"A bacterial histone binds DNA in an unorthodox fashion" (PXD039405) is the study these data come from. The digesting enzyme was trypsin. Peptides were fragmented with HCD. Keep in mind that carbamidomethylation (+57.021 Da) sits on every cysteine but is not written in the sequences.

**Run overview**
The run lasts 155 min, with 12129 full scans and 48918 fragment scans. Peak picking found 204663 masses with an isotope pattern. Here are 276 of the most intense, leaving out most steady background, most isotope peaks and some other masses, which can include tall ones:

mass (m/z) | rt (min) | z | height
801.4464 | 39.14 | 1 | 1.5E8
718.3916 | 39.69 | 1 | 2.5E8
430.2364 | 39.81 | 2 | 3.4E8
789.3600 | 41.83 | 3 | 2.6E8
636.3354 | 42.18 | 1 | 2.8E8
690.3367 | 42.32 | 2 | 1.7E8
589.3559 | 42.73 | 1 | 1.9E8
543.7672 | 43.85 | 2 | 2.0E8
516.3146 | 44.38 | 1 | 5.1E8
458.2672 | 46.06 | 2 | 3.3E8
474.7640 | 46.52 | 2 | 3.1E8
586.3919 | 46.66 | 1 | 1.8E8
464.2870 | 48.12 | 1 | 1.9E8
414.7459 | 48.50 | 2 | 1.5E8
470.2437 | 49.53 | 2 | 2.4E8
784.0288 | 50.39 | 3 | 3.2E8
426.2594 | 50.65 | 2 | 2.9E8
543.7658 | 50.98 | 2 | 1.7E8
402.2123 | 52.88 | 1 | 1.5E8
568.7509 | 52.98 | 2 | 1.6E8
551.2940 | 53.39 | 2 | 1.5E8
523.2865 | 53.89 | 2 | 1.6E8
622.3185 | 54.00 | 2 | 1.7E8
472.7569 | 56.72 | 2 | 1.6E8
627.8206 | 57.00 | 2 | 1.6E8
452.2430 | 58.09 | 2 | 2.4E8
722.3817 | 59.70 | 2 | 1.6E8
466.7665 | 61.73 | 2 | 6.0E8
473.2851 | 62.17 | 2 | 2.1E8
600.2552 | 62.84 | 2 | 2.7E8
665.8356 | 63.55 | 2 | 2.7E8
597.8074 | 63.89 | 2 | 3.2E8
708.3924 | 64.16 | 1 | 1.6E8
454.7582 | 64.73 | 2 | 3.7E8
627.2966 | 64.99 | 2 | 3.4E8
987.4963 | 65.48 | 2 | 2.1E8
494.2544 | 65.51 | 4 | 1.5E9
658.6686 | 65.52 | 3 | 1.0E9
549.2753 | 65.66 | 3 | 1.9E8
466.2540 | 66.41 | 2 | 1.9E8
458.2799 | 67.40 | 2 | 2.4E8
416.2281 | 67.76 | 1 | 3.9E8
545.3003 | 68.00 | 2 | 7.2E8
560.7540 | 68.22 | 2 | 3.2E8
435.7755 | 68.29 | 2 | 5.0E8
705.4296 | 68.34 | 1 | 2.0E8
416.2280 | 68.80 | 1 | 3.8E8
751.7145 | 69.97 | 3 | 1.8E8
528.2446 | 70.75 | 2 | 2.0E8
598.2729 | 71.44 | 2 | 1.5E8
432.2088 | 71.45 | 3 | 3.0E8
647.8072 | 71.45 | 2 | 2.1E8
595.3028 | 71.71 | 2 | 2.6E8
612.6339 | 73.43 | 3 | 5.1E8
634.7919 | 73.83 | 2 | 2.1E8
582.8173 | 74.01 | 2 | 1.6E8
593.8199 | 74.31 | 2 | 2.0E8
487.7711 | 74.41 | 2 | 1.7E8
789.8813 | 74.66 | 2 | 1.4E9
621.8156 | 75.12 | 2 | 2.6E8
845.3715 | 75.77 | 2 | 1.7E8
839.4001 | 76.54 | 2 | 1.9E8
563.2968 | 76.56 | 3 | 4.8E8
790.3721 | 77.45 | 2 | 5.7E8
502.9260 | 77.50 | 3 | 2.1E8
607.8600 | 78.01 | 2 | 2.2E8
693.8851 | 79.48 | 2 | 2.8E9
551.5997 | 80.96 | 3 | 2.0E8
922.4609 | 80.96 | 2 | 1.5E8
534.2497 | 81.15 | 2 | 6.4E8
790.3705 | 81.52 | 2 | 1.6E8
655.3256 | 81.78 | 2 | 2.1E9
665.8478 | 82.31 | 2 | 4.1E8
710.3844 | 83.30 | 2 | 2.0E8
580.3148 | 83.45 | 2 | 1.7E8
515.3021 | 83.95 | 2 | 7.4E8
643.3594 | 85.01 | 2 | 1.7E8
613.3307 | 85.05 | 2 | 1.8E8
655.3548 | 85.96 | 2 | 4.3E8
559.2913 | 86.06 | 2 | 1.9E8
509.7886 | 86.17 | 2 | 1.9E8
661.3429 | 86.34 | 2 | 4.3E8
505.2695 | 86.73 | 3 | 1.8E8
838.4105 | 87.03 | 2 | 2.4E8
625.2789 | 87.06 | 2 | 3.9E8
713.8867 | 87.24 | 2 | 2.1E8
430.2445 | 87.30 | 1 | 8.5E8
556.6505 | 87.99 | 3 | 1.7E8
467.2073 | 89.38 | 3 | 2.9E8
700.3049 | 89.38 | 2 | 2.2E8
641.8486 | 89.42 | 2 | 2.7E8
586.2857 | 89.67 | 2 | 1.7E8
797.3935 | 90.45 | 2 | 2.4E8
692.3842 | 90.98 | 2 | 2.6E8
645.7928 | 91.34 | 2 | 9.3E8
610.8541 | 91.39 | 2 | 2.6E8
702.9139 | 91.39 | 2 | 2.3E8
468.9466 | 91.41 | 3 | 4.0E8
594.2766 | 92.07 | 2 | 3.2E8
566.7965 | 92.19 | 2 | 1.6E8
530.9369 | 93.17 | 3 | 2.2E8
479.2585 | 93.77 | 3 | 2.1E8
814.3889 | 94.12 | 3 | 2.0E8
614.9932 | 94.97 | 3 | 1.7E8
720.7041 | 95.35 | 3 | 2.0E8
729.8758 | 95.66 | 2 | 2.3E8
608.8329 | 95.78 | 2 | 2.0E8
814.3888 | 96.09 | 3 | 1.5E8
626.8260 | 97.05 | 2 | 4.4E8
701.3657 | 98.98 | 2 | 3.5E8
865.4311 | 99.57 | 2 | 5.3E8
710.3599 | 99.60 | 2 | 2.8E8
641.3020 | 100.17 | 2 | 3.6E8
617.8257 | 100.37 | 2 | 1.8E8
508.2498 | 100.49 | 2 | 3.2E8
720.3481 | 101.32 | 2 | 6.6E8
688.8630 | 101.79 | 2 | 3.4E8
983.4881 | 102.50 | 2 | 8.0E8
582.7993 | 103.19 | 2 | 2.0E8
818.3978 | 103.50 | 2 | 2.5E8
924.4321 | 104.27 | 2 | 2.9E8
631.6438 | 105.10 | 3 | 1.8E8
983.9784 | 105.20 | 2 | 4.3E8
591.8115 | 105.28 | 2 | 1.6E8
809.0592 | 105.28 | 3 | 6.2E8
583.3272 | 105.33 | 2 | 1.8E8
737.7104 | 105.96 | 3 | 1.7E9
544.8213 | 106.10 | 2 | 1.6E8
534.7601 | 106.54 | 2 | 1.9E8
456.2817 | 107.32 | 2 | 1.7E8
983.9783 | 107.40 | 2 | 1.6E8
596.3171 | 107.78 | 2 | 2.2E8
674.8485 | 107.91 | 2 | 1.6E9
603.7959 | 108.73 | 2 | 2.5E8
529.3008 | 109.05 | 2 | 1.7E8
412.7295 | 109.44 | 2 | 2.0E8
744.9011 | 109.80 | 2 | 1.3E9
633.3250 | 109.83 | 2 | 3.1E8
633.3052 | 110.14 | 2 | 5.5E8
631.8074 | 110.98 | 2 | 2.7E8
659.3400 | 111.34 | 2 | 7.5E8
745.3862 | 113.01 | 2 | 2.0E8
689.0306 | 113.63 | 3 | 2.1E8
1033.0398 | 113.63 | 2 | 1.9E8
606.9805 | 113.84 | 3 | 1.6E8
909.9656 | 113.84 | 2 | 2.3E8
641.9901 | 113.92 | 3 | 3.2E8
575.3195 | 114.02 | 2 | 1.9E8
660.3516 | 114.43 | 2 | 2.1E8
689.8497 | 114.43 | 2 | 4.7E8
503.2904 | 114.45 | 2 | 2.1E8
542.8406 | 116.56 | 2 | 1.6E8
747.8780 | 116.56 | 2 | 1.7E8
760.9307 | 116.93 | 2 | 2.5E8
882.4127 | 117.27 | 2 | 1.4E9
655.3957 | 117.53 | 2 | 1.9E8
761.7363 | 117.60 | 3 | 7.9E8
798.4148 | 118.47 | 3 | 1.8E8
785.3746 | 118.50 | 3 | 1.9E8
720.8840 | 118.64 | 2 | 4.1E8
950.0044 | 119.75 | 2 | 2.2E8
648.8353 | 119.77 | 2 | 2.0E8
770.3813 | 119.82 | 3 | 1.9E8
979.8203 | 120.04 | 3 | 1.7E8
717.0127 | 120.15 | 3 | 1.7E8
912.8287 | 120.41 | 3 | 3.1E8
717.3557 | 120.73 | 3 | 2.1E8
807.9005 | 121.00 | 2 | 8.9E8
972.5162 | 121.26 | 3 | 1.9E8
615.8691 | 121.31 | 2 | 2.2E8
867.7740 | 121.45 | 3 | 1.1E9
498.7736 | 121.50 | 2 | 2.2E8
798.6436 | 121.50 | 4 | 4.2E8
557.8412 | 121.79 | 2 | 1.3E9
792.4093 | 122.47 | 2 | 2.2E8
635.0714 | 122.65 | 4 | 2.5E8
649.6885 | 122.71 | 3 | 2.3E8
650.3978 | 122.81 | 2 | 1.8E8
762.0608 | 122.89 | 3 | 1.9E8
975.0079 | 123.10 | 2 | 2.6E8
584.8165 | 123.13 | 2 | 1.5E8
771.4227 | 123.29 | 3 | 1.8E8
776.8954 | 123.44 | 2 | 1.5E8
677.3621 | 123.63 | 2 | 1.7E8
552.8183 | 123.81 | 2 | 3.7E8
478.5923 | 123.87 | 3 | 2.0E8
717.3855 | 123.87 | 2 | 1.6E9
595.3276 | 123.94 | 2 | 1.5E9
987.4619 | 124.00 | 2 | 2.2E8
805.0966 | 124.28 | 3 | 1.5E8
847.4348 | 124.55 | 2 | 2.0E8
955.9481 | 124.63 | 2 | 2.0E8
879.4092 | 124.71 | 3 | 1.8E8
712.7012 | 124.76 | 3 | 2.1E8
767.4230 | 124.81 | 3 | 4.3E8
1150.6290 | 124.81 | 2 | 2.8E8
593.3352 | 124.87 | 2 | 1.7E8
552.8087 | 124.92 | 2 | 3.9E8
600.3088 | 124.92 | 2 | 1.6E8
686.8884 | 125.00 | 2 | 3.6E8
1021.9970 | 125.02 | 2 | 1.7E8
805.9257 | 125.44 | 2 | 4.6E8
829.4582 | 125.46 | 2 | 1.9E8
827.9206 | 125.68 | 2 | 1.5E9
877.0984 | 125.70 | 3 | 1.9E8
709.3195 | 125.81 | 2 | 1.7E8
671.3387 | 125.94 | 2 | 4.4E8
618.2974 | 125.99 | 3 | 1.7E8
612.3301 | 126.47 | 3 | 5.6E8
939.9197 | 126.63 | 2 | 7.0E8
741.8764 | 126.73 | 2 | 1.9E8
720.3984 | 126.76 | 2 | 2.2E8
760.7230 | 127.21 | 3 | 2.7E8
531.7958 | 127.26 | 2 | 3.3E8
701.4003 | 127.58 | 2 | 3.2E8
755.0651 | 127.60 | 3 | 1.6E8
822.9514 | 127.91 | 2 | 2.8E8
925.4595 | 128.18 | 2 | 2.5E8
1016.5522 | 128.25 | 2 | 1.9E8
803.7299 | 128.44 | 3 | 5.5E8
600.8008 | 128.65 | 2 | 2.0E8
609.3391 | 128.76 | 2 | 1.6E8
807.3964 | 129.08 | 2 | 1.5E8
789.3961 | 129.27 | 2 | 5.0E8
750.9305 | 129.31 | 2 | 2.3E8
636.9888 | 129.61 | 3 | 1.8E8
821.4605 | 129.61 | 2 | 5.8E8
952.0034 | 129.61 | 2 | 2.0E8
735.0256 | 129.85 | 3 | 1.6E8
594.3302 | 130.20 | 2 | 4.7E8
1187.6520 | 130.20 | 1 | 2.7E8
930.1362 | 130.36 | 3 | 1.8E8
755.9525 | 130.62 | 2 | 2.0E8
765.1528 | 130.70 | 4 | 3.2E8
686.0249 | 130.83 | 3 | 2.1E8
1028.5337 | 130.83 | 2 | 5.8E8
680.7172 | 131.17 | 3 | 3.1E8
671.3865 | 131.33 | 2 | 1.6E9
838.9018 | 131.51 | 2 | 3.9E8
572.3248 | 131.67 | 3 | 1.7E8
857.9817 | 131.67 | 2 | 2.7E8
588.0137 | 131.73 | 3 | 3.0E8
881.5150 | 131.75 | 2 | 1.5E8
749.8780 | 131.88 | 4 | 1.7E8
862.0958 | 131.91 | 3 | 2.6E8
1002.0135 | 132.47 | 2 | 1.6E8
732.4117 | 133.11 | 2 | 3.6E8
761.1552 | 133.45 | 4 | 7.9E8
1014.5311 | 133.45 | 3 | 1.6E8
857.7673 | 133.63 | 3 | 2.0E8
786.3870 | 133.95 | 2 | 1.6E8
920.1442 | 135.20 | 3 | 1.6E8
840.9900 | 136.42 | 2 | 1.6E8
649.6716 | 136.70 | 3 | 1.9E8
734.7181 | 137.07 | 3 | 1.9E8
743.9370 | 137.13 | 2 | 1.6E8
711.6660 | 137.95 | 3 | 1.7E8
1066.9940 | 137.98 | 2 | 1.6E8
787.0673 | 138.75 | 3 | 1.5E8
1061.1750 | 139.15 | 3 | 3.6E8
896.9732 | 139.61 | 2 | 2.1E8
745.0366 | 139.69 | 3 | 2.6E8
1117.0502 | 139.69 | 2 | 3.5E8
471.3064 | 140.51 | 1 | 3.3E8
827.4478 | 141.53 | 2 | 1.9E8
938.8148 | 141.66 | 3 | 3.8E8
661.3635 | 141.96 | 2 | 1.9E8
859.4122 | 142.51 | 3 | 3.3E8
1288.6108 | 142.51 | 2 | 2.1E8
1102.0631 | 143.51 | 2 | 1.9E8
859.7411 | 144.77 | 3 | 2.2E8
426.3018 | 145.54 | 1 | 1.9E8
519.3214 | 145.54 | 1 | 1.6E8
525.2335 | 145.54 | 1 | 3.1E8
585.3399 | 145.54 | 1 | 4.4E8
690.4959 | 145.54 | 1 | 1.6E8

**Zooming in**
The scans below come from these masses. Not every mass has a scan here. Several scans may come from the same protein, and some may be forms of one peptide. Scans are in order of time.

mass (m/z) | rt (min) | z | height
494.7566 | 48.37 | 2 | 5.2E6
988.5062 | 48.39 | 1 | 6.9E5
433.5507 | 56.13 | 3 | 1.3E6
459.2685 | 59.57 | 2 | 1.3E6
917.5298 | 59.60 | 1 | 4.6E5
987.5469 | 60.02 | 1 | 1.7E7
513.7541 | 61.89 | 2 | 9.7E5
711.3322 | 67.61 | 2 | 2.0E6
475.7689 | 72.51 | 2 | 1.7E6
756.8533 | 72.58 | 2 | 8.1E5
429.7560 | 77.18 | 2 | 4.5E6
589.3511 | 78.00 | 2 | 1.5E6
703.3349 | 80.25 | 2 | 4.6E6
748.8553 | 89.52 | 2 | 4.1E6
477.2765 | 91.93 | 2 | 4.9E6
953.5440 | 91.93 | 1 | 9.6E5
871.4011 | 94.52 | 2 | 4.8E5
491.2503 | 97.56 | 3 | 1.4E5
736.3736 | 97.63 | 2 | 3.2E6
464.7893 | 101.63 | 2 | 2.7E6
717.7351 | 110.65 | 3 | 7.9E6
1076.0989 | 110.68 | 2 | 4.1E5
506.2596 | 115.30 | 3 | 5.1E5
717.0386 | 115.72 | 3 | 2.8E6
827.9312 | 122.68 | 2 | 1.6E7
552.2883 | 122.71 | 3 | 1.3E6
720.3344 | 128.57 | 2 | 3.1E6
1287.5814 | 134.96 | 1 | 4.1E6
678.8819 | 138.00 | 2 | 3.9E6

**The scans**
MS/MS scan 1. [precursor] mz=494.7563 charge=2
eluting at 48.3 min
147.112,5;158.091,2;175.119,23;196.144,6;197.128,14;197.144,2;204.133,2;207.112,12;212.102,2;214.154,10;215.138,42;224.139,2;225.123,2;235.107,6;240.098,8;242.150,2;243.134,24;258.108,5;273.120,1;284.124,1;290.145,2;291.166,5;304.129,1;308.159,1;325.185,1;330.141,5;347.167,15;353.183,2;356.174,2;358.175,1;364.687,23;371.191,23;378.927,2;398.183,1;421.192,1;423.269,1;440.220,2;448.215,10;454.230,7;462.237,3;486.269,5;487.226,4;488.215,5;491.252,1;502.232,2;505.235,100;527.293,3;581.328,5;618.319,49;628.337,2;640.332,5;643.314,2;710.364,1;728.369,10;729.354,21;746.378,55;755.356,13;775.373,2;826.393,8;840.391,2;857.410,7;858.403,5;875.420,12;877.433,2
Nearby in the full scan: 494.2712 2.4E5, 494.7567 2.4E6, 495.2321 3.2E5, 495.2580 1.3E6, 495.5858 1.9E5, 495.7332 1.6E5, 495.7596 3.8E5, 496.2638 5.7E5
Possible peptides: {"LEQIGTGDR": "near certain, 99%"}
Fragment matches: 175.119 -> y1 +R, 290.145 -> y2 +D, 347.167 -> y3 +G, 448.215 -> y4 +T, 505.235 -> y5 +G, 618.319 -> y6 +I, 746.378 -> y7 +Q, 875.420 -> y8 +E, 243.134 -> b2 +LE, 371.191 -> b3 +Q, 158.091 -> y1-NH3, 273.120 -> y2-NH3, 330.141 -> y3-NH3, 487.226 -> y5-H2O, 728.369 -> y7-H2O, 729.354 -> y7-NH3, 364.687 -> y7-H2O 2+, 857.410 -> y8-H2O, 225.123 -> b2-H2O, 353.183 -> b3-H2O, 215.138 -> a2, 214.154 -> internal QI-CO, 240.098 -> internal EQ-H2O, 242.150 -> internal QI, 258.108 -> internal EQ

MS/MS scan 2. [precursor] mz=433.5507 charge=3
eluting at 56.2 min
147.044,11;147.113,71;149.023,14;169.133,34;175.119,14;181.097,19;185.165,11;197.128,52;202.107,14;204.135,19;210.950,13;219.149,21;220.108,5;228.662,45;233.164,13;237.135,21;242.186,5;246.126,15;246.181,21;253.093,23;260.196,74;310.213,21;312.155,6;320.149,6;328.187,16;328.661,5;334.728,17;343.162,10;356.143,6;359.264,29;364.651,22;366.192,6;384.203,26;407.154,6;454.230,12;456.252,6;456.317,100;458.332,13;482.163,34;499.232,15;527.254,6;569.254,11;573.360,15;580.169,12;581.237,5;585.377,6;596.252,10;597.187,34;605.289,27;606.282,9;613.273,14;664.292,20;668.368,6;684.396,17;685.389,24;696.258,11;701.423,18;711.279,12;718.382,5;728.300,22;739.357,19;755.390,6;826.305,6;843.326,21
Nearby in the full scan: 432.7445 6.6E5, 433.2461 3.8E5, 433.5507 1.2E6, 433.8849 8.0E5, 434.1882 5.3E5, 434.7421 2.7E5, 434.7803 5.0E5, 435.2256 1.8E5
Possible peptides: {"FVHDNDDPVLK": "near certain, 99%"}
Fragment matches: 147.113 -> y1 +K, 260.196 -> y2 +L, 359.264 -> y3 +V, 456.317 -> y4 +P, 228.662 -> y4 2+, 384.203 -> b3 +FVH, 499.232 -> b4 +D, 613.273 -> b5 +N, 728.300 -> b6 +D, 364.651 -> b6 2+, 843.326 -> b7 +D, 242.186 -> y2-H2O, 366.192 -> b3-H2O, 596.252 -> b5-NH3, 711.279 -> b6-NH3, 356.143 -> b6-NH3 2+, 826.305 -> b7-NH3, 219.149 -> a2, 169.133 -> internal PV-CO, 197.128 -> internal PV, 237.135 -> internal VH, 253.093 -> internal HD, 310.213 -> internal PVL, 312.155 -> internal DPV, 482.163 -> internal HDND

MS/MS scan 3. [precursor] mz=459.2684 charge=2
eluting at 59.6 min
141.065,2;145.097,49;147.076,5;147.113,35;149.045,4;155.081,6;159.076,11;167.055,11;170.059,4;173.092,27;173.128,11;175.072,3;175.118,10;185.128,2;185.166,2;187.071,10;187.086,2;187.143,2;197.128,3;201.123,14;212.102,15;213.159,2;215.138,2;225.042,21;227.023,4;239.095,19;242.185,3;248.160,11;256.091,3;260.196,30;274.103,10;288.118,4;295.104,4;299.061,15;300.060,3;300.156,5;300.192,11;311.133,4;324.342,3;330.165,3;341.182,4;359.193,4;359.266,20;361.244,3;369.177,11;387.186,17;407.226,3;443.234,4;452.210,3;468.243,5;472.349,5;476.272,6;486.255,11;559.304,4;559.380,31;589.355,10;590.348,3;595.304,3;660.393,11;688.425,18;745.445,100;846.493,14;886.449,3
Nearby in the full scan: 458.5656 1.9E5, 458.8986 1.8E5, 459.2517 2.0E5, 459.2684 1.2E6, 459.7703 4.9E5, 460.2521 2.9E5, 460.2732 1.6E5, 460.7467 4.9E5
Possible peptides: {"ATGESIVLK": "near certain, 99%"}
Fragment matches: 147.113 -> y1 +K, 260.196 -> y2 +L, 359.266 -> y3 +V, 472.349 -> y4 +I, 559.380 -> y5 +S, 688.425 -> y6 +E, 745.445 -> y7 +G, 846.493 -> y8 +T, 173.092 -> b2 +AT, 242.185 -> y2-H2O, 155.081 -> b2-H2O, 212.102 -> b3-H2O, 145.097 -> a2, 141.065 -> internal TG-H2O, 159.076 -> internal TG, 173.128 -> internal SI-CO, 185.166 -> internal IV-CO, 187.071 -> internal GE, 201.123 -> internal SI, 213.159 -> internal IV, 256.091 -> internal GES-H2O, 274.103 -> internal GES, 288.118 -> internal TGE, 300.192 -> internal SIV, 330.165 -> internal ESI, 387.186 -> internal GESI

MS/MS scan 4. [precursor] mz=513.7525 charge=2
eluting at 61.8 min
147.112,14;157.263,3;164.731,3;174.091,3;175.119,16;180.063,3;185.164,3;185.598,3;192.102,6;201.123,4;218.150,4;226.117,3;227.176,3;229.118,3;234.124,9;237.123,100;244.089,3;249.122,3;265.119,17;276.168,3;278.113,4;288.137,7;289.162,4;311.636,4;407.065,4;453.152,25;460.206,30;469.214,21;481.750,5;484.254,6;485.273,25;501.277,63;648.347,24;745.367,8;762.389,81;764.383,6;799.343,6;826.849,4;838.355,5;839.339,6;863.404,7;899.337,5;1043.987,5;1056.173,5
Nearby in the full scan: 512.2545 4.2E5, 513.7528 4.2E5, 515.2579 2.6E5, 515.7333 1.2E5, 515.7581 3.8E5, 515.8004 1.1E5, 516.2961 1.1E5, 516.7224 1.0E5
Possible peptides: {"TYNFPQTR": "near certain, 99%"}
Fragment matches: 175.119 -> y1 +R, 276.168 -> y2 +T, 501.277 -> y4 +PQ, 648.347 -> y5 +F, 762.389 -> y6 +N, 265.119 -> b2 +TY, 484.254 -> y4-NH3, 745.367 -> y6-NH3, 237.123 -> a2, 226.117 -> internal PQ, 278.113 -> internal YN

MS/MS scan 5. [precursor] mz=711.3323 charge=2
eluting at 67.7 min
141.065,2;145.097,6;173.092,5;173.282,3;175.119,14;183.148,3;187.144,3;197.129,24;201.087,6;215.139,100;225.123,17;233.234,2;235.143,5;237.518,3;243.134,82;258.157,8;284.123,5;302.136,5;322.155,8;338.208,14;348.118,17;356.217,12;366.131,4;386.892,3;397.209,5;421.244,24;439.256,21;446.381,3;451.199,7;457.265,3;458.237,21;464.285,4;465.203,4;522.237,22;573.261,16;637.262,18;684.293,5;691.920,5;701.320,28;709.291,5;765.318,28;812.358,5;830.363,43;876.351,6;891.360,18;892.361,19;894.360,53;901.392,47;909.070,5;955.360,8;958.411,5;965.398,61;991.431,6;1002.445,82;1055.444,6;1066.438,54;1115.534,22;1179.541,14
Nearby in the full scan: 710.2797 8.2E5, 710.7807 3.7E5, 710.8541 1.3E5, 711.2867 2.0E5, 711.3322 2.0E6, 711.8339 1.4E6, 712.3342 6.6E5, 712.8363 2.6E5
Possible peptides: {"ELLTAEQDAEM(ox)R": "near certain, 99%"}
Fragment matches: 175.119 -> y1 +R, 322.155 -> y2 +M(ox), 451.199 -> y3 +E, 522.237 -> y4 +A, 637.262 -> y5 +D, 765.318 -> y6 +Q, 894.360 -> y7 +E, 965.398 -> y8 +A, 1066.438 -> y9 +T, 1179.541 -> y10 +L, 243.134 -> b2 +EL, 356.217 -> b3 +L, 457.265 -> b4 +T, 258.157 -> y2-CH4SO, 458.237 -> y4-CH4SO, 573.261 -> y5-CH4SO, 701.320 -> y6-CH4SO, 830.363 -> y7-CH4SO, 876.351 -> y7-H2O, 1002.445 -> y9-CH4SO, 1115.534 -> y10-CH4SO, 225.123 -> b2-H2O, 338.208 -> b3-H2O, 439.256 -> b4-H2O, 215.139 -> a2, 145.097 -> internal TA-CO, 173.092 -> internal TA, 201.087 -> internal AE, 284.123 -> internal TAE-H2O, 302.136 -> internal TAE

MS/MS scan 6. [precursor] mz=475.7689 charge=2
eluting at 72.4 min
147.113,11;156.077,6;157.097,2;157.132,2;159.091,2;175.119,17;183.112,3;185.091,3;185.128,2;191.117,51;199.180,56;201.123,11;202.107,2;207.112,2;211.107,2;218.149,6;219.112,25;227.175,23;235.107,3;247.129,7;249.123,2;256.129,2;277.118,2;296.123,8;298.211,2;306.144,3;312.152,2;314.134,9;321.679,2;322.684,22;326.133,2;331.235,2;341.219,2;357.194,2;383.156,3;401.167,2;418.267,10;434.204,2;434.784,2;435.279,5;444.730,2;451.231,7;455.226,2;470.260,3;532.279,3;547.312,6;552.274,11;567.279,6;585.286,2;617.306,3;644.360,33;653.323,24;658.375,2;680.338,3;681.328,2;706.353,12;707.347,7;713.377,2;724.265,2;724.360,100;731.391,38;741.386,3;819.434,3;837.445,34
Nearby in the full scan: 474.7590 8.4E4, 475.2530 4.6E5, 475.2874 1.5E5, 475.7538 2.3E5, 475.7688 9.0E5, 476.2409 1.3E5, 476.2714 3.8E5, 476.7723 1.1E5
Possible peptides: {"ILATTFER": "near certain, 99%"}
Fragment matches: 175.119 -> y1 +R, 451.231 -> y3 +FE, 552.274 -> y4 +T, 653.323 -> y5 +T, 724.360 -> y6 +A, 837.445 -> y7 +L, 227.175 -> b2 +IL, 298.211 -> b3 +A, 434.204 -> y3-NH3, 706.353 -> y6-H2O, 819.434 -> y7-H2O, 199.180 -> a2, 157.132 -> internal LA-CO, 185.128 -> internal LA, 249.123 -> internal TF, 277.118 -> internal FE

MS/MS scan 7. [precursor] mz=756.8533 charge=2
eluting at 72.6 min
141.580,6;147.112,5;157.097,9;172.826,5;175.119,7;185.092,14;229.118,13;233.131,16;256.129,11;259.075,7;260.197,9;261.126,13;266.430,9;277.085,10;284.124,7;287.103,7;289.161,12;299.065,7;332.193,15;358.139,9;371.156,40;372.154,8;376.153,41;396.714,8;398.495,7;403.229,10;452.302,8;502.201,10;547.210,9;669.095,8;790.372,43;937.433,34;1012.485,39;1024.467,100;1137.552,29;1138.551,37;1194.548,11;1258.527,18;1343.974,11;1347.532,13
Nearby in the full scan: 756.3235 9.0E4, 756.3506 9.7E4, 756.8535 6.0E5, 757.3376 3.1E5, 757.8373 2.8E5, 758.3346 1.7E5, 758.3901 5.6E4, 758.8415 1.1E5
Possible peptides: {"VEM(ox)ISFSEGNAGGAK": "likely, 70%", "VEM(ox)LSFSEGNAGGAK": "long shot, 25%"}
These differ only by I and L, which have the same mass.
Fragment matches (top candidate): 147.112 -> y1 +K, 332.193 -> y4 +GGA, 403.229 -> y5 +A, 790.372 -> y9, 937.433 -> y10 +F, 1024.467 -> y11 +S, 1137.552 -> y12 +I, 229.118 -> b2 +VE, 376.153 -> b3 +M(ox), 358.139 -> b3-H2O, 233.131 -> internal M(ox)I-CO, 259.075 -> internal EM(ox)-H2O, 261.126 -> internal M(ox)I, 277.085 -> internal EM(ox), 1138.551 -> y12 M+1

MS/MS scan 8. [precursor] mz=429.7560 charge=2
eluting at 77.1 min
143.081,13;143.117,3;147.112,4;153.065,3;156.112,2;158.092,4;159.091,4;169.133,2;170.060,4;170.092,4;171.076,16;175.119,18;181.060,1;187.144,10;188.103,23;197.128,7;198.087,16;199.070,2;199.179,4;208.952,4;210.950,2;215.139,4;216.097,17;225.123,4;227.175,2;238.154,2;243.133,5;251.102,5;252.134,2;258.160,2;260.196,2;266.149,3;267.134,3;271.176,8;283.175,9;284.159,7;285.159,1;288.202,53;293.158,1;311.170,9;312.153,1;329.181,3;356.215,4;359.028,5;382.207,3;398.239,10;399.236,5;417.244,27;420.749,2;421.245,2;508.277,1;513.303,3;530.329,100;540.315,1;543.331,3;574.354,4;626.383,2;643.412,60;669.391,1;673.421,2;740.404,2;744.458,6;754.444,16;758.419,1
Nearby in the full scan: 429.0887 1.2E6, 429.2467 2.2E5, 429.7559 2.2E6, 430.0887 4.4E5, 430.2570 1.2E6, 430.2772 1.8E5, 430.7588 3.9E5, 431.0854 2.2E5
Possible peptides: {"NTILEIR": "near certain, 99%"}
Fragment matches: 175.119 -> y1 +R, 288.202 -> y2 +I, 417.244 -> y3 +E, 530.329 -> y4 +L, 643.412 -> y5 +I, 744.458 -> y6 +T, 216.097 -> b2 +NT, 329.181 -> b3 +I, 158.092 -> y1-NH3, 271.176 -> y2-NH3, 399.236 -> y3-H2O, 513.303 -> y4-NH3, 626.383 -> y5-NH3, 198.087 -> b2-H2O, 199.070 -> b2-NH3, 311.170 -> b3-H2O, 312.153 -> b3-NH3, 188.103 -> a2, 420.749 -> precursor-H2O 2+, 421.245 -> precursor-NH3 2+, 187.144 -> internal TI-CO, 197.128 -> internal TI-H2O, 199.179 -> internal IL-CO, 215.139 -> internal TI, 225.123 -> internal LE-H2O, 227.175 -> internal IL, 243.133 -> internal LE, 356.215 -> internal ILE

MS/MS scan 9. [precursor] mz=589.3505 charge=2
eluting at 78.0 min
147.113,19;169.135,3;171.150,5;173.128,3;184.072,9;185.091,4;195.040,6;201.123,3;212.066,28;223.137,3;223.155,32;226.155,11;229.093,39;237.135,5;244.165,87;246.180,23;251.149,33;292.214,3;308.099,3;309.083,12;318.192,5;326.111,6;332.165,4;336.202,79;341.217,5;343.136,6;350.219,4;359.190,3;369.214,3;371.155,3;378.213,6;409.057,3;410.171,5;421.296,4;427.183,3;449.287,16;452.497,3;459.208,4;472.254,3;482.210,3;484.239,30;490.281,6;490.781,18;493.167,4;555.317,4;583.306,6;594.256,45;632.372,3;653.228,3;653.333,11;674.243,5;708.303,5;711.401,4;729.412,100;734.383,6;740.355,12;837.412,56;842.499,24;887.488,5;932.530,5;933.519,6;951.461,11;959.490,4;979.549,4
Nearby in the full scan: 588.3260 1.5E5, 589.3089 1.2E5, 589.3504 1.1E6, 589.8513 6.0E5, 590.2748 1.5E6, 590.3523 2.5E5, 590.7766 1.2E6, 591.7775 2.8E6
Possible peptides: {"VVHLPTGIDVK": "likely, 70%", "VVHIPTGIDVK": "long shot, 25%"}
These differ only by I and L, which have the same mass.
Fragment matches (top candidate): 147.113 -> y1 +K, 246.180 -> y2 +V, 729.412 -> y7, 842.499 -> y8 +L, 979.549 -> y9 +H, 490.281 -> y9 2+, 336.202 -> b3 +VVH, 449.287 -> b4 +L, 711.401 -> y7-H2O, 318.192 -> b3-H2O, 171.150 -> a2, 350.219 -> internal VHL, 369.214 -> internal LPTG, 484.239 -> internal PTGID, 583.306 -> internal PTGIDV

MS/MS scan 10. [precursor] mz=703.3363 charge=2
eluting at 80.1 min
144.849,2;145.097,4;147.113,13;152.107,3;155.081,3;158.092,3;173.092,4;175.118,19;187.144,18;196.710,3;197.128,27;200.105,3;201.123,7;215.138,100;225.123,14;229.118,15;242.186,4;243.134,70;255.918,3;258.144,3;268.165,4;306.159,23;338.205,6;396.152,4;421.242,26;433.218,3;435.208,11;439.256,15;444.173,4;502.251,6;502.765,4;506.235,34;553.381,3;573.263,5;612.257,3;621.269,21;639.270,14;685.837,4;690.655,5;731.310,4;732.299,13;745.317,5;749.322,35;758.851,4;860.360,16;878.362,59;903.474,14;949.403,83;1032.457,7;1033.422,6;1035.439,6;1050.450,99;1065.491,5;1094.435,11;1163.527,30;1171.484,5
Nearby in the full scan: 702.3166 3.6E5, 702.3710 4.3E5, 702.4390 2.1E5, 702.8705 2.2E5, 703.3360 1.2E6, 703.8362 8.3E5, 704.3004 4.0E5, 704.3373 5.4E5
Relative to scan 5, the neutral mass is about 15.99 Da lighter. The peaks in common include scan 5's b2 and y1. Moved by the same mass: scan 5's y2 to 306.159, y3 to 435.208, y4 to 506.235, y5 to 621.269, y6 to 749.322.
Possible peptides: {"ELLTAEQDAEMR": "near certain, 99%"}
Fragment matches: 175.118 -> y1 +R, 306.159 -> y2 +M, 435.208 -> y3 +E, 506.235 -> y4 +A, 621.269 -> y5 +D, 749.322 -> y6 +Q, 878.362 -> y7 +E, 949.403 -> y8 +A, 1050.450 -> y9 +T, 1163.527 -> y10 +L, 243.134 -> b2 +EL, 158.092 -> y1-NH3, 731.310 -> y6-H2O, 732.299 -> y6-NH3, 860.360 -> y7-H2O, 1033.422 -> y9-NH3, 573.263 -> y10-H2O 2+, 225.123 -> b2-H2O, 338.205 -> b3-H2O, 439.256 -> b4-H2O, 215.138 -> a2, 145.097 -> internal TA-CO, 155.081 -> internal TA-H2O, 173.092 -> internal TA, 444.173 -> internal AEQD

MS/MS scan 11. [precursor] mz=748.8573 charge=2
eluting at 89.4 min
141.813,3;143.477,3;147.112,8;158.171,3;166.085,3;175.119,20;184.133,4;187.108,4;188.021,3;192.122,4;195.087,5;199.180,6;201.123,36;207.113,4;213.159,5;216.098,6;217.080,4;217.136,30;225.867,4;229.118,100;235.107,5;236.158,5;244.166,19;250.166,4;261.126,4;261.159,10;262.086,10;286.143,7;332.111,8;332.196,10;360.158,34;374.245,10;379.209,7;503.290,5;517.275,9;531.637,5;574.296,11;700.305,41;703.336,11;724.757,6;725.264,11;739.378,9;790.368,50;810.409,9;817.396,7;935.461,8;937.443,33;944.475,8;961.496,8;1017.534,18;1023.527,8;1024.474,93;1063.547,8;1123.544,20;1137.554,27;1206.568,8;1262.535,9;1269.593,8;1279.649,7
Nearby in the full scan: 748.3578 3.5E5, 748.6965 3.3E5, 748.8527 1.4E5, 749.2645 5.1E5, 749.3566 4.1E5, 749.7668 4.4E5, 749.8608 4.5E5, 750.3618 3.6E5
Possible peptides: {"VEMISFSEGNAGGAK": "likely, 70%", "VEMLSFSEGNAGGAK": "long shot, 25%"}
These differ only by I and L, which have the same mass.
Fragment matches (top candidate): 147.112 -> y1 +K, 332.196 -> y4 +GGA, 517.275 -> y6 +NA, 574.296 -> y7 +G, 703.336 -> y8 +E, 790.368 -> y9 +S, 937.443 -> y10 +F, 1024.474 -> y11 +S, 1137.554 -> y12 +I, 229.118 -> b2 +VE, 360.158 -> b3 +M, 1262.535 -> b13-NH3, 201.123 -> a2, 207.113 -> internal SF-CO, 217.080 -> internal SE, 235.107 -> internal SF

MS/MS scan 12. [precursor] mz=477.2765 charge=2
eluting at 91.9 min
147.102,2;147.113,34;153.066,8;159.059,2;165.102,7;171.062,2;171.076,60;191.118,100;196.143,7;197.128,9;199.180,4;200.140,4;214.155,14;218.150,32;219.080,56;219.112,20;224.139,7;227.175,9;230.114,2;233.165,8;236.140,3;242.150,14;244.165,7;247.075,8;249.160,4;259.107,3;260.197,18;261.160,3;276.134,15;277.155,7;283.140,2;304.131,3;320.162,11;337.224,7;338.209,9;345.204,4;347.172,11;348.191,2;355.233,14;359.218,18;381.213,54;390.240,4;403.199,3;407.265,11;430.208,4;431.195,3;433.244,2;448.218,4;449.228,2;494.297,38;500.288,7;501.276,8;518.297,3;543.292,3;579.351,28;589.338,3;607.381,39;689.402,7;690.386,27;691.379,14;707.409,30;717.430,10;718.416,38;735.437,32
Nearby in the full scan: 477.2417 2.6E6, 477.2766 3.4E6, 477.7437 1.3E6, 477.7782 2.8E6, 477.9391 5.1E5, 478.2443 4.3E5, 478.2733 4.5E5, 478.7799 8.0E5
Possible peptides: {"AFQILYAK": "near certain, 99%"}
Fragment matches: 147.113 -> y1 +K, 218.150 -> y2 +A, 381.213 -> y3 +Y, 494.297 -> y4 +L, 607.381 -> y5 +I, 735.437 -> y6 +Q, 219.112 -> b2 +AF, 347.172 -> b3 +Q, 200.140 -> y2-H2O, 718.416 -> y6-NH3, 433.244 -> y7-NH3 2+, 191.118 -> a2, 199.180 -> internal IL-CO, 214.155 -> internal QI-CO, 227.175 -> internal IL, 242.150 -> internal QI, 249.160 -> internal LY-CO, 276.134 -> internal FQ, 277.155 -> internal LY, 348.191 -> internal LYA, 355.233 -> internal QIL, 390.240 -> internal ILY, 518.297 -> internal QILY

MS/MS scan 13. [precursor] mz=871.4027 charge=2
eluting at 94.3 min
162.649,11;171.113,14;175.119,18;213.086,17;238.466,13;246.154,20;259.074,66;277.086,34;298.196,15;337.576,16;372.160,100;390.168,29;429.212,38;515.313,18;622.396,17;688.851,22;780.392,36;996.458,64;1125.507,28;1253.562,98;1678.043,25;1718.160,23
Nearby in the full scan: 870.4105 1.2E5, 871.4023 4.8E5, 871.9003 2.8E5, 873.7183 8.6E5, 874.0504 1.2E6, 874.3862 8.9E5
Possible peptides: {"EM(ox)LVQETDYELEAR": "near certain, 99%"}
Fragment matches: 175.119 -> y1 +R, 246.154 -> y2 +A, 780.392 -> y6, 996.458 -> y8 +TD, 1125.507 -> y9 +E, 1253.562 -> y10 +Q, 277.086 -> b2 +EM(ox), 390.168 -> b3 +L, 213.086 -> b2-CH4SO, 259.074 -> b2-H2O, 372.160 -> b3-H2O

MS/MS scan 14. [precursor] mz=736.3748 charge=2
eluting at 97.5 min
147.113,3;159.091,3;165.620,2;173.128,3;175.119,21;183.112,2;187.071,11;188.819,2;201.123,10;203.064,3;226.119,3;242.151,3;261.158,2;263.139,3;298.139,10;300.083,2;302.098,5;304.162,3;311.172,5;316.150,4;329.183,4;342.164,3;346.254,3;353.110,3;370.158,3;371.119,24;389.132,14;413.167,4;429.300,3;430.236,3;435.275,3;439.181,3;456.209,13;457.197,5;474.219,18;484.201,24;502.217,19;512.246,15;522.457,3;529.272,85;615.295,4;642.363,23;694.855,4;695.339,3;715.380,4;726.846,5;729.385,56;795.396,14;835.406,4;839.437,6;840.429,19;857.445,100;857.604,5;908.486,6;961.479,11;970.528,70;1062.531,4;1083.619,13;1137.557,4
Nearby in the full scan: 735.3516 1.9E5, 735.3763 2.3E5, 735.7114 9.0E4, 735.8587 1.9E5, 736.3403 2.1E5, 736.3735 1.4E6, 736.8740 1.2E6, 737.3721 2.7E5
Possible peptides: {"ADDSLIQSLPQER": "near certain, 99%"}
Fragment matches: 175.119 -> y1 +R, 304.162 -> y2 +E, 529.272 -> y4 +PQ, 642.363 -> y5 +L, 729.385 -> y6 +S, 857.445 -> y7 +Q, 970.528 -> y8 +I, 1083.619 -> y9 +L, 187.071 -> b2 +AD, 302.098 -> b3 +D, 389.132 -> b4 +S, 502.217 -> b5 +L, 615.295 -> b6 +I, 512.246 -> y4-NH3, 839.437 -> y7-H2O, 840.429 -> y7-NH3, 371.119 -> b4-H2O, 484.201 -> b5-H2O, 474.219 -> a5, 173.128 -> internal SL-CO, 183.112 -> internal SL-H2O, 201.123 -> internal SL, 203.064 -> internal DS, 226.119 -> internal PQ, 242.151 -> internal IQ, 298.139 -> internal DSL-H2O, 311.172 -> internal IQS-H2O, 316.150 -> internal DSL, 329.183 -> internal IQS

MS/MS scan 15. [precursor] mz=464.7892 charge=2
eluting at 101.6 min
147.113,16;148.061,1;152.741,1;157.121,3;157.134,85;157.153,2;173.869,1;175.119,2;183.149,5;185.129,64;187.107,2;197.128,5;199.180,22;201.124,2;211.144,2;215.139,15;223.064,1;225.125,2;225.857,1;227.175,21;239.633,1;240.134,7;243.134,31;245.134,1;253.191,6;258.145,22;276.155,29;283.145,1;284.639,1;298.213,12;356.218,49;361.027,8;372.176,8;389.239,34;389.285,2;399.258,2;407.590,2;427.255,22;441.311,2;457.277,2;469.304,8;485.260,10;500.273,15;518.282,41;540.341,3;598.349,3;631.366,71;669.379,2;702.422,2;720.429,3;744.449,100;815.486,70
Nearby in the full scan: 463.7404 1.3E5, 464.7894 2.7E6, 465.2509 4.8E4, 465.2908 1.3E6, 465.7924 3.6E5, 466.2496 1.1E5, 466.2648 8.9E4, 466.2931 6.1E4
Possible peptides: {"LALLEIEK": "near certain, 99%"}
Fragment matches: 147.113 -> y1 +K, 276.155 -> y2 +E, 389.239 -> y3 +I, 518.282 -> y4 +E, 631.366 -> y5 +L, 744.449 -> y6 +L, 815.486 -> y7 +A, 185.129 -> b2 +LA, 298.213 -> b3 +L, 540.341 -> b5 +LE, 258.145 -> y2-H2O, 500.273 -> y4-H2O, 157.134 -> a2, 199.180 -> internal LL-CO, 215.139 -> internal LE-CO, 225.125 -> internal LE-H2O, 227.175 -> internal LL, 243.134 -> internal LE, 356.218 -> internal LLE, 372.176 -> internal EIE, 427.255 -> internal ALLE, 469.304 -> internal LLEI, 485.260 -> internal LEIE

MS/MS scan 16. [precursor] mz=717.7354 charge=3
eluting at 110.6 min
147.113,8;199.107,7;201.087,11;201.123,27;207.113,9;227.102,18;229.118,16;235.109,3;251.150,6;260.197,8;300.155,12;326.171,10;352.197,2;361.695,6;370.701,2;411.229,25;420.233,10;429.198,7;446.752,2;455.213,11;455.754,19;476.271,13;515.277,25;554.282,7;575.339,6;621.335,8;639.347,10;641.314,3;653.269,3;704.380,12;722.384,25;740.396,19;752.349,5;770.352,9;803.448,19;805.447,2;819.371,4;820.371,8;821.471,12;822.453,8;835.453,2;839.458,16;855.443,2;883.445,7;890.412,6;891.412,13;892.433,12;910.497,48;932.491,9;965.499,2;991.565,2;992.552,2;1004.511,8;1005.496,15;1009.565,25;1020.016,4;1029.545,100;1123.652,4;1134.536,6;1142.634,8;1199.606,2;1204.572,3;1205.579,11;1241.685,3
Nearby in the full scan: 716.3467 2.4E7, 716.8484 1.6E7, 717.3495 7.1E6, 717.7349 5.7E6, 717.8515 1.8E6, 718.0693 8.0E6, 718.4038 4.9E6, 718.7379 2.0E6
Possible peptides: {"IHTSTVTVAVIPEVEVSEIK": "near certain, 99%"}
Fragment matches: 147.113 -> y1 +K, 260.197 -> y2 +I, 476.271 -> y4 +SE, 575.339 -> y5 +V, 704.380 -> y6 +E, 803.448 -> y7 +V, 932.491 -> y8 +E, 1029.545 -> y9 +P, 515.277 -> y9 2+, 1142.634 -> y10 +I, 1241.685 -> y11 +V, 251.150 -> b2 +IH, 352.197 -> b3 +T, 639.347 -> b6 +STV, 740.396 -> b7 +T, 370.701 -> b7 2+, 839.458 -> b8 +V, 420.233 -> b8 2+, 910.497 -> b9 +A, 455.754 -> b9 2+, 1009.565 -> b10 +V, 621.335 -> b6-H2O, 722.384 -> b7-H2O, 361.695 -> b7-H2O 2+, 411.229 -> b8-H2O 2+, 446.752 -> b9-H2O 2+, 991.565 -> b10-H2O, 199.107 -> internal PE-CO, 201.123 -> internal TV, 227.102 -> internal PE, 326.171 -> internal PEV, 455.213 -> internal PEVE, 554.282 -> internal PEVEV, 641.314 -> internal PEVEVS
Likely also present: DIAELADDEAEIK (2+), giving 229.118 -> b2, 300.155 -> b3, 429.198 -> b4, 819.371 -> y7, 890.412 -> y8

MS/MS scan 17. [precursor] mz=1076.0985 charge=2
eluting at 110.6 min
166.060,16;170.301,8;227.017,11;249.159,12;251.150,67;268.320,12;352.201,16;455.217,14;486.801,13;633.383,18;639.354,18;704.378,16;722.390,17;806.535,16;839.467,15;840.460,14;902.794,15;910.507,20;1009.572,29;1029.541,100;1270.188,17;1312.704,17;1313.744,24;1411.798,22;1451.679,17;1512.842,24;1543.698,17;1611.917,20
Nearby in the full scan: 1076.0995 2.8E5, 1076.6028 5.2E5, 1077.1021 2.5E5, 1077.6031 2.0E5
The same neutral mass as scan 16, at another charge and at about the same time. The peaks in common include that scan's b2, b3, b6, b8, b9, b10, y6 and y9.
Possible peptides: {"IHTSTVTVAVIPEVEVSEIK": "near certain, 99%"}
Fragment matches: 704.378 -> y6, 1029.541 -> y9 +PEV, 1411.798 -> y13, 1512.842 -> y14 +T, 1611.917 -> y15 +V, 251.150 -> b2 +IH, 352.201 -> b3 +T, 639.354 -> b6 +STV, 839.467 -> b8 +TV, 910.507 -> b9 +A, 1009.572 -> b10 +V, 722.390 -> b7-H2O, 455.217 -> internal PEVE

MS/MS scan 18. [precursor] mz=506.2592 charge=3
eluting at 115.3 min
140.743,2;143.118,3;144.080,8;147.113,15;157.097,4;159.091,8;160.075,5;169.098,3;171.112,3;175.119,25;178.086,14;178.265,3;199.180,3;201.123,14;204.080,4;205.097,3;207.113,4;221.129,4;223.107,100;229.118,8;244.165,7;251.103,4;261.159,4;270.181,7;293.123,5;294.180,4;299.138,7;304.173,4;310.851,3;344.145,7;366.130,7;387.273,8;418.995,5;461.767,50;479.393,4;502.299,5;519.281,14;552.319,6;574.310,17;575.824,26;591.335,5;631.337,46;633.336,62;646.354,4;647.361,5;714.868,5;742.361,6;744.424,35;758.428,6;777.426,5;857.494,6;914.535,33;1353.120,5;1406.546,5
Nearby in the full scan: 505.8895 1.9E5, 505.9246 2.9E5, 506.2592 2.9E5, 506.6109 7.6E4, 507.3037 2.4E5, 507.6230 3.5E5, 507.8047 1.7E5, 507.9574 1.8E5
Possible peptides: {"SYDLDFLAPYRR picked at isotope +1": "near certain, 99%"}
Fragment matches: 175.119 -> y1 +R, 591.335 -> y4 +PYR, 461.767 -> y7 2+ +FLA, 519.281 -> y8 2+ +D, 575.824 -> y9 2+ +L, 633.336 -> y10 2+ +D, 714.868 -> y11 2+ +Y, 251.103 -> b2 +SY, 366.130 -> b3 +D, 574.310 -> y4-NH3, 758.428 -> y6-NH3, 223.107 -> a2, 169.098 -> internal AP, 201.123 -> internal DL-CO, 229.118 -> internal DL, 261.159 -> internal FL, 344.145 -> internal DLD

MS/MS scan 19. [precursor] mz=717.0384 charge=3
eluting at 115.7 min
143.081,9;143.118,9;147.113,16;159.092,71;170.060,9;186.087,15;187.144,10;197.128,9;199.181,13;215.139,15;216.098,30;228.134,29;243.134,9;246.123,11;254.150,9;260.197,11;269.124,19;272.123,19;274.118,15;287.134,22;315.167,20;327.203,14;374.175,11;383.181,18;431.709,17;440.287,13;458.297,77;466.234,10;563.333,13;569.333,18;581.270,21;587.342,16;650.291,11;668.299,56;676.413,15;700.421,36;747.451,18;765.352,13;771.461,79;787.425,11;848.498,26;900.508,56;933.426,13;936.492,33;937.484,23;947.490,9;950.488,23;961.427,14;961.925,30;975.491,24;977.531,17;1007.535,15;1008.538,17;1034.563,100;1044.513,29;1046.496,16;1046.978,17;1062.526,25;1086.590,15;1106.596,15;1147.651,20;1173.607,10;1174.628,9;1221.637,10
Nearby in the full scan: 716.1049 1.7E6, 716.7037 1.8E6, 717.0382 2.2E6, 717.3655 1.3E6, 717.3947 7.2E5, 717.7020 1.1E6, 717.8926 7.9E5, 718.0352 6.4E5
Possible peptides: {"SLQHDSPPLSWEAIEPTLK picked at isotope +1": "near certain, 99%"}
Fragment matches: 147.113 -> y1 +K, 260.197 -> y2 +L, 458.297 -> y4 +PT, 587.342 -> y5 +E, 700.421 -> y6 +I, 771.461 -> y7 +A, 900.508 -> y8 +E, 1086.590 -> y9 +W, 1173.607 -> y10 +S, 466.234 -> b4, 581.270 -> b5 +D, 668.299 -> b6 +S, 765.352 -> b7 +P, 383.181 -> b7 2+, 431.709 -> b8 2+ +P, 975.491 -> b9 +L, 1062.526 -> b10 +S, 440.287 -> y4-H2O, 569.333 -> y5-H2O, 650.291 -> b6-H2O, 374.175 -> b7-H2O 2+, 1044.513 -> b10-H2O, 947.490 -> a9, 187.144 -> internal TL-CO, 197.128 -> internal TL-H2O, 215.139 -> internal TL, 243.134 -> internal IE, 246.123 -> internal SW-CO, 274.118 -> internal SW, 159.092 -> imm. W

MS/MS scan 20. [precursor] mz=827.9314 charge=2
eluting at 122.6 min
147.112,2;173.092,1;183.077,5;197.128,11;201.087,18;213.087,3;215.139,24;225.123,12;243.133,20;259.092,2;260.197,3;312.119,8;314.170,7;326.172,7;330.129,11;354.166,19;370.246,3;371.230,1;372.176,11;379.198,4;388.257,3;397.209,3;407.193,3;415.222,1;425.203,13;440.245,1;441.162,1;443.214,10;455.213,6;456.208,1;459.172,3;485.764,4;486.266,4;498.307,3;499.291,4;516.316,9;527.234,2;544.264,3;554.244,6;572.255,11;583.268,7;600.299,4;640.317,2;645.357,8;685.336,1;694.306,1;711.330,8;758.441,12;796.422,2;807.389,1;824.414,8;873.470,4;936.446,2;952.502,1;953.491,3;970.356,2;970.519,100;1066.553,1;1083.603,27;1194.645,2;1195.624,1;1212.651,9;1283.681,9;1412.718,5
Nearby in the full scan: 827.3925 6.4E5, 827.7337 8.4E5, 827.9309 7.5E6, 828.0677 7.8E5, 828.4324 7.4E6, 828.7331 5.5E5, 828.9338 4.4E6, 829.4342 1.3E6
Possible peptides: {"ELEAELPDLEQQLK": "near certain, 99%"}
Fragment matches: 147.112 -> y1 +K, 260.197 -> y2 +L, 388.257 -> y3 +Q, 516.316 -> y4 +Q, 645.357 -> y5 +E, 758.441 -> y6 +L, 873.470 -> y7 +D, 970.519 -> y8 +P, 485.764 -> y8 2+, 1083.603 -> y9 +L, 1212.651 -> y10 +E, 1283.681 -> y11 +A, 1412.718 -> y12 +E, 243.133 -> b2 +EL, 372.176 -> b3 +E, 443.214 -> b4 +A, 572.255 -> b5 +E, 685.336 -> b6 +L, 370.246 -> y3-H2O, 371.230 -> y3-NH3, 498.307 -> y4-H2O, 499.291 -> y4-NH3, 952.502 -> y8-H2O, 953.491 -> y8-NH3, 1194.645 -> y10-H2O, 1195.624 -> y10-NH3, 225.123 -> b2-H2O, 354.166 -> b3-H2O, 425.203 -> b4-H2O, 554.244 -> b5-H2O, 215.139 -> a2, 544.264 -> a5, 173.092 -> internal EA-CO, 183.077 -> internal EA-H2O, 201.087 -> internal EA, 213.087 -> internal PD, 312.119 -> internal EAE-H2O, 314.170 -> internal LEA, 326.172 -> internal LPD, 330.129 -> internal EAE, 455.213 -> internal ELPD, 583.268 -> internal PDLEQ, 711.330 -> internal PDLEQQ, 486.266 -> y8 2+ M+1

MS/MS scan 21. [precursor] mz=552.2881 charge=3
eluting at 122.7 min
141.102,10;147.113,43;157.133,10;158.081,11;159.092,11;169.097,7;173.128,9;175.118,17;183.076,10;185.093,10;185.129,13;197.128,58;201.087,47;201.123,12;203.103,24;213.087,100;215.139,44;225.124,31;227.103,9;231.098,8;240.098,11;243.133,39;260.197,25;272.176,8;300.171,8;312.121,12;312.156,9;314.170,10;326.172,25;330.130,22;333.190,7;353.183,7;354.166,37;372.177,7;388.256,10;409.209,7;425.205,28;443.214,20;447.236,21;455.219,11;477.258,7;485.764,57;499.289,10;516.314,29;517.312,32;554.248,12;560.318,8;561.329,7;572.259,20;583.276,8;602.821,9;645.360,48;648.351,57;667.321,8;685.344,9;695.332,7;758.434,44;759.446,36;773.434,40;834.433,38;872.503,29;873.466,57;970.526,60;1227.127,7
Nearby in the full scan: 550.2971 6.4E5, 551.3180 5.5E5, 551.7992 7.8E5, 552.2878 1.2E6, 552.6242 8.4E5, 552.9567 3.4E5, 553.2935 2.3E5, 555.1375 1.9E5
Same neutral mass as scan 20, at another charge and at about the same time. Shared peaks include scan 20's y2, y3, y4, y5, y6, y7, y8 and y8 2+.
Possible peptides: {"ELEAELPDLEQQLK": "near certain, 99%"}
Fragment matches: 147.113 -> y1 +K, 260.197 -> y2 +L, 388.256 -> y3 +Q, 516.314 -> y4 +Q, 645.360 -> y5 +E, 758.434 -> y6 +L, 873.466 -> y7 +D, 970.526 -> y8 +P, 485.764 -> y8 2+, 243.133 -> b2 +EL, 372.177 -> b3 +E, 443.214 -> b4 +A, 572.259 -> b5 +E, 685.344 -> b6 +L, 499.289 -> y4-NH3, 225.124 -> b2-H2O, 354.166 -> b3-H2O, 425.205 -> b4-H2O, 554.248 -> b5-H2O, 667.321 -> b6-H2O, 215.139 -> a2, 183.076 -> internal EA-H2O, 185.093 -> internal PD-CO, 201.087 -> internal EA, 213.087 -> internal PD, 312.121 -> internal EAE-H2O, 314.170 -> internal LEA, 326.172 -> internal LPD, 330.130 -> internal EAE, 583.276 -> internal PDLEQ

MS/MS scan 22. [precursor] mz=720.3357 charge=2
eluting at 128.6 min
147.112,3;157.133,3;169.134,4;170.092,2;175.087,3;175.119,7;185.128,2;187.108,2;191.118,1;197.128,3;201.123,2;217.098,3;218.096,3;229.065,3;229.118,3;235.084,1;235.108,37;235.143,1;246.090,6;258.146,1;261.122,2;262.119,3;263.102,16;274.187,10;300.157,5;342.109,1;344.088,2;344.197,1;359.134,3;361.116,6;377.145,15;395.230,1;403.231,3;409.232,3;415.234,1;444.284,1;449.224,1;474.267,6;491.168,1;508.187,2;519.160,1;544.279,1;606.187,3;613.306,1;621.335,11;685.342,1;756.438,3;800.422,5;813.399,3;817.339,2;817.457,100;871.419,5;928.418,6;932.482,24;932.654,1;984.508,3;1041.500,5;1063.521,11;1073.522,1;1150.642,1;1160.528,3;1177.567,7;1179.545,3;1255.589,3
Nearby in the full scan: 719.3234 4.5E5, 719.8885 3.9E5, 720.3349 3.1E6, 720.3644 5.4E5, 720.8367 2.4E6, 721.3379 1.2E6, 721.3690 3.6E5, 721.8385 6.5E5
Possible peptides: {"DFNMDPVFAEVR": "near certain, 99%"}
Fragment matches: 175.119 -> y1 +R, 274.187 -> y2 +V, 403.231 -> y3 +E, 474.267 -> y4 +A, 621.335 -> y5 +F, 817.457 -> y7 +PV, 409.232 -> y7 2+, 932.482 -> y8 +D, 1063.521 -> y9 +M, 1177.567 -> y10 +N, 263.102 -> b2 +DF, 377.145 -> b3 +N, 508.187 -> b4 +M, 359.134 -> b3-H2O, 606.187 -> b5-NH3, 235.108 -> a2, 169.134 -> internal PV-CO, 197.128 -> internal PV, 201.123 -> internal EV-CO, 218.096 -> internal NM-CO, 229.118 -> internal EV, 246.090 -> internal NM, 262.119 -> internal FN, 300.157 -> internal AEV, 344.197 -> internal PVF, 361.116 -> internal NMD, 415.234 -> internal PVFA, 544.279 -> internal PVFAE

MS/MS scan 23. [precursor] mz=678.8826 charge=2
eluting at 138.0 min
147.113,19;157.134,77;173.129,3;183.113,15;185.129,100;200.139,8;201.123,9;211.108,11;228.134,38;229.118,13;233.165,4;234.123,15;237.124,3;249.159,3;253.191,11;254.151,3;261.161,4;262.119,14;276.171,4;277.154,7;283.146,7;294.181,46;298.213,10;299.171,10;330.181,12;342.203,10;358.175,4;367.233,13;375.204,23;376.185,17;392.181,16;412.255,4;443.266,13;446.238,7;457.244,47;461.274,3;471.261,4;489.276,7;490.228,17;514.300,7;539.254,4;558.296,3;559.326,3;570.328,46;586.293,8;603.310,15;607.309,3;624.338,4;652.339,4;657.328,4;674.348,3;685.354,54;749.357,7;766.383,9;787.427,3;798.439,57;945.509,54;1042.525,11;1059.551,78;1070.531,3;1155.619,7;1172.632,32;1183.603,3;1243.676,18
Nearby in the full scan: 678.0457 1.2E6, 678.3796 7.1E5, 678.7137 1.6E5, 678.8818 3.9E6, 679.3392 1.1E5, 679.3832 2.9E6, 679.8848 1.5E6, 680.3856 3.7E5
Possible peptides: {"LALNFLDLYFK": "near certain, 99%"}
Fragment matches: 147.113 -> y1 +K, 294.181 -> y2 +F, 457.244 -> y3 +Y, 570.328 -> y4 +L, 685.354 -> y5 +D, 798.439 -> y6 +L, 945.509 -> y7 +F, 1059.551 -> y8 +N, 1172.632 -> y9 +L, 1243.676 -> y10 +A, 185.129 -> b2 +LA, 298.213 -> b3 +L, 412.255 -> b4 +N, 559.326 -> b5 +F, 787.427 -> b7 +LD, 276.171 -> y2-H2O, 277.154 -> y2-NH3, 1042.525 -> y8-NH3, 157.134 -> a2, 200.139 -> internal LN-CO, 201.123 -> internal LD-CO, 228.134 -> internal LN, 229.118 -> internal LD, 233.165 -> internal FL-CO, 234.123 -> internal NF-CO, 261.161 -> internal FL, 262.119 -> internal NF, 299.171 -> internal ALN, 342.203 -> internal LDL, 375.204 -> internal LNF, 376.185 -> internal FLD, 392.181 -> internal DLY, 446.238 -> internal ALNF, 490.228 -> internal NFLD

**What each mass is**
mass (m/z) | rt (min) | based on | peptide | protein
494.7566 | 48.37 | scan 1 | LEQIGTGDR | prfA
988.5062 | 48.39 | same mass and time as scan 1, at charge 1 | LEQIGTGDR | prfA
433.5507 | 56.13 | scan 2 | FVHDNDDPVLK | ABC-type transporter (Q6ML16)
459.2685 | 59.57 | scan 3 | ATGESIVLK | ABC-type transporter (Q6ML16)
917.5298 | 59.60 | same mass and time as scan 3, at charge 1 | ATGESIVLK | ABC-type transporter (Q6ML16)
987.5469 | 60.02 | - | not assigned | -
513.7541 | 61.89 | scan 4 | TYNFPQTR | prfA
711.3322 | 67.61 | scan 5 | ELLTAEQDAEM(ox)R | prfA
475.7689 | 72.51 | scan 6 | ILATTFER | ABC-type transporter (Q6ML16)
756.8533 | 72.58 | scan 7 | VEM(ox)ISFSEGNAGGAK (I or L uncertain) | prfA
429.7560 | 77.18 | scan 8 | NTILEIR | prfA
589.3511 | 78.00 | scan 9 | VVHLPTGIDVK (I or L uncertain) | prfA
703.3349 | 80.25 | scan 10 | ELLTAEQDAEMR | prfA
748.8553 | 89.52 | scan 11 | VEMISFSEGNAGGAK (I or L uncertain) | prfA
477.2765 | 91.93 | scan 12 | AFQILYAK | prfA
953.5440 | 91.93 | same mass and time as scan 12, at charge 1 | AFQILYAK | prfA
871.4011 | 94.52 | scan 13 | EM(ox)LVQETDYELEAR | ABC-type transporter (Q6ML16)
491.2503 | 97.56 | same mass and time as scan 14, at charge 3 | ADDSLIQSLPQER | ABC-type transporter (Q6ML16)
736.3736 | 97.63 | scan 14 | ADDSLIQSLPQER | ABC-type transporter (Q6ML16)
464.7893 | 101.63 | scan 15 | LALLEIEK | ABC-type transporter (Q6ML16)
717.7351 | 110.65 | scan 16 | IHTSTVTVAVIPEVEVSEIK | prfA
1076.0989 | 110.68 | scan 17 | IHTSTVTVAVIPEVEVSEIK | prfA
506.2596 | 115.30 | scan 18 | SYDLDFLAPYRR picked at isotope +1 | ABC-type transporter (Q6ML16)
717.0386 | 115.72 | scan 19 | SLQHDSPPLSWEAIEPTLK picked at isotope +1 | ABC-type transporter (Q6ML16)
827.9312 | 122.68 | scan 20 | ELEAELPDLEQQLK | prfA
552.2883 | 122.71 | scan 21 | ELEAELPDLEQQLK | prfA
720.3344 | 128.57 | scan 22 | DFNMDPVFAEVR | ABC-type transporter (Q6ML16)
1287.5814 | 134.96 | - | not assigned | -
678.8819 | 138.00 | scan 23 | LALNFLDLYFK | ABC-type transporter (Q6ML16)

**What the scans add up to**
- Scans 1, 4, 5, 7, 8, 9, 10, 11, 12, 16, 17, 20 and 21: 9 peptides of Peptide chain release factor 1 (prfA, Q6MRK9). These scans cover residues 63-74, 83-96, 109-115, 145-159, 195-214, 244-254, 268-275, 293-301 and 307-314 of its 357 residues.
- Scans 2, 3, 6, 13, 14, 15, 18, 19, 22 and 23: 10 peptides of ABC-type transporter (Bd2207, Q6ML16). These scans cover residues 105-123, 131-138, 156-164, 194-219, 248-255, 259-271, 275-285, 324-335 and 357-367 of its 466 residues.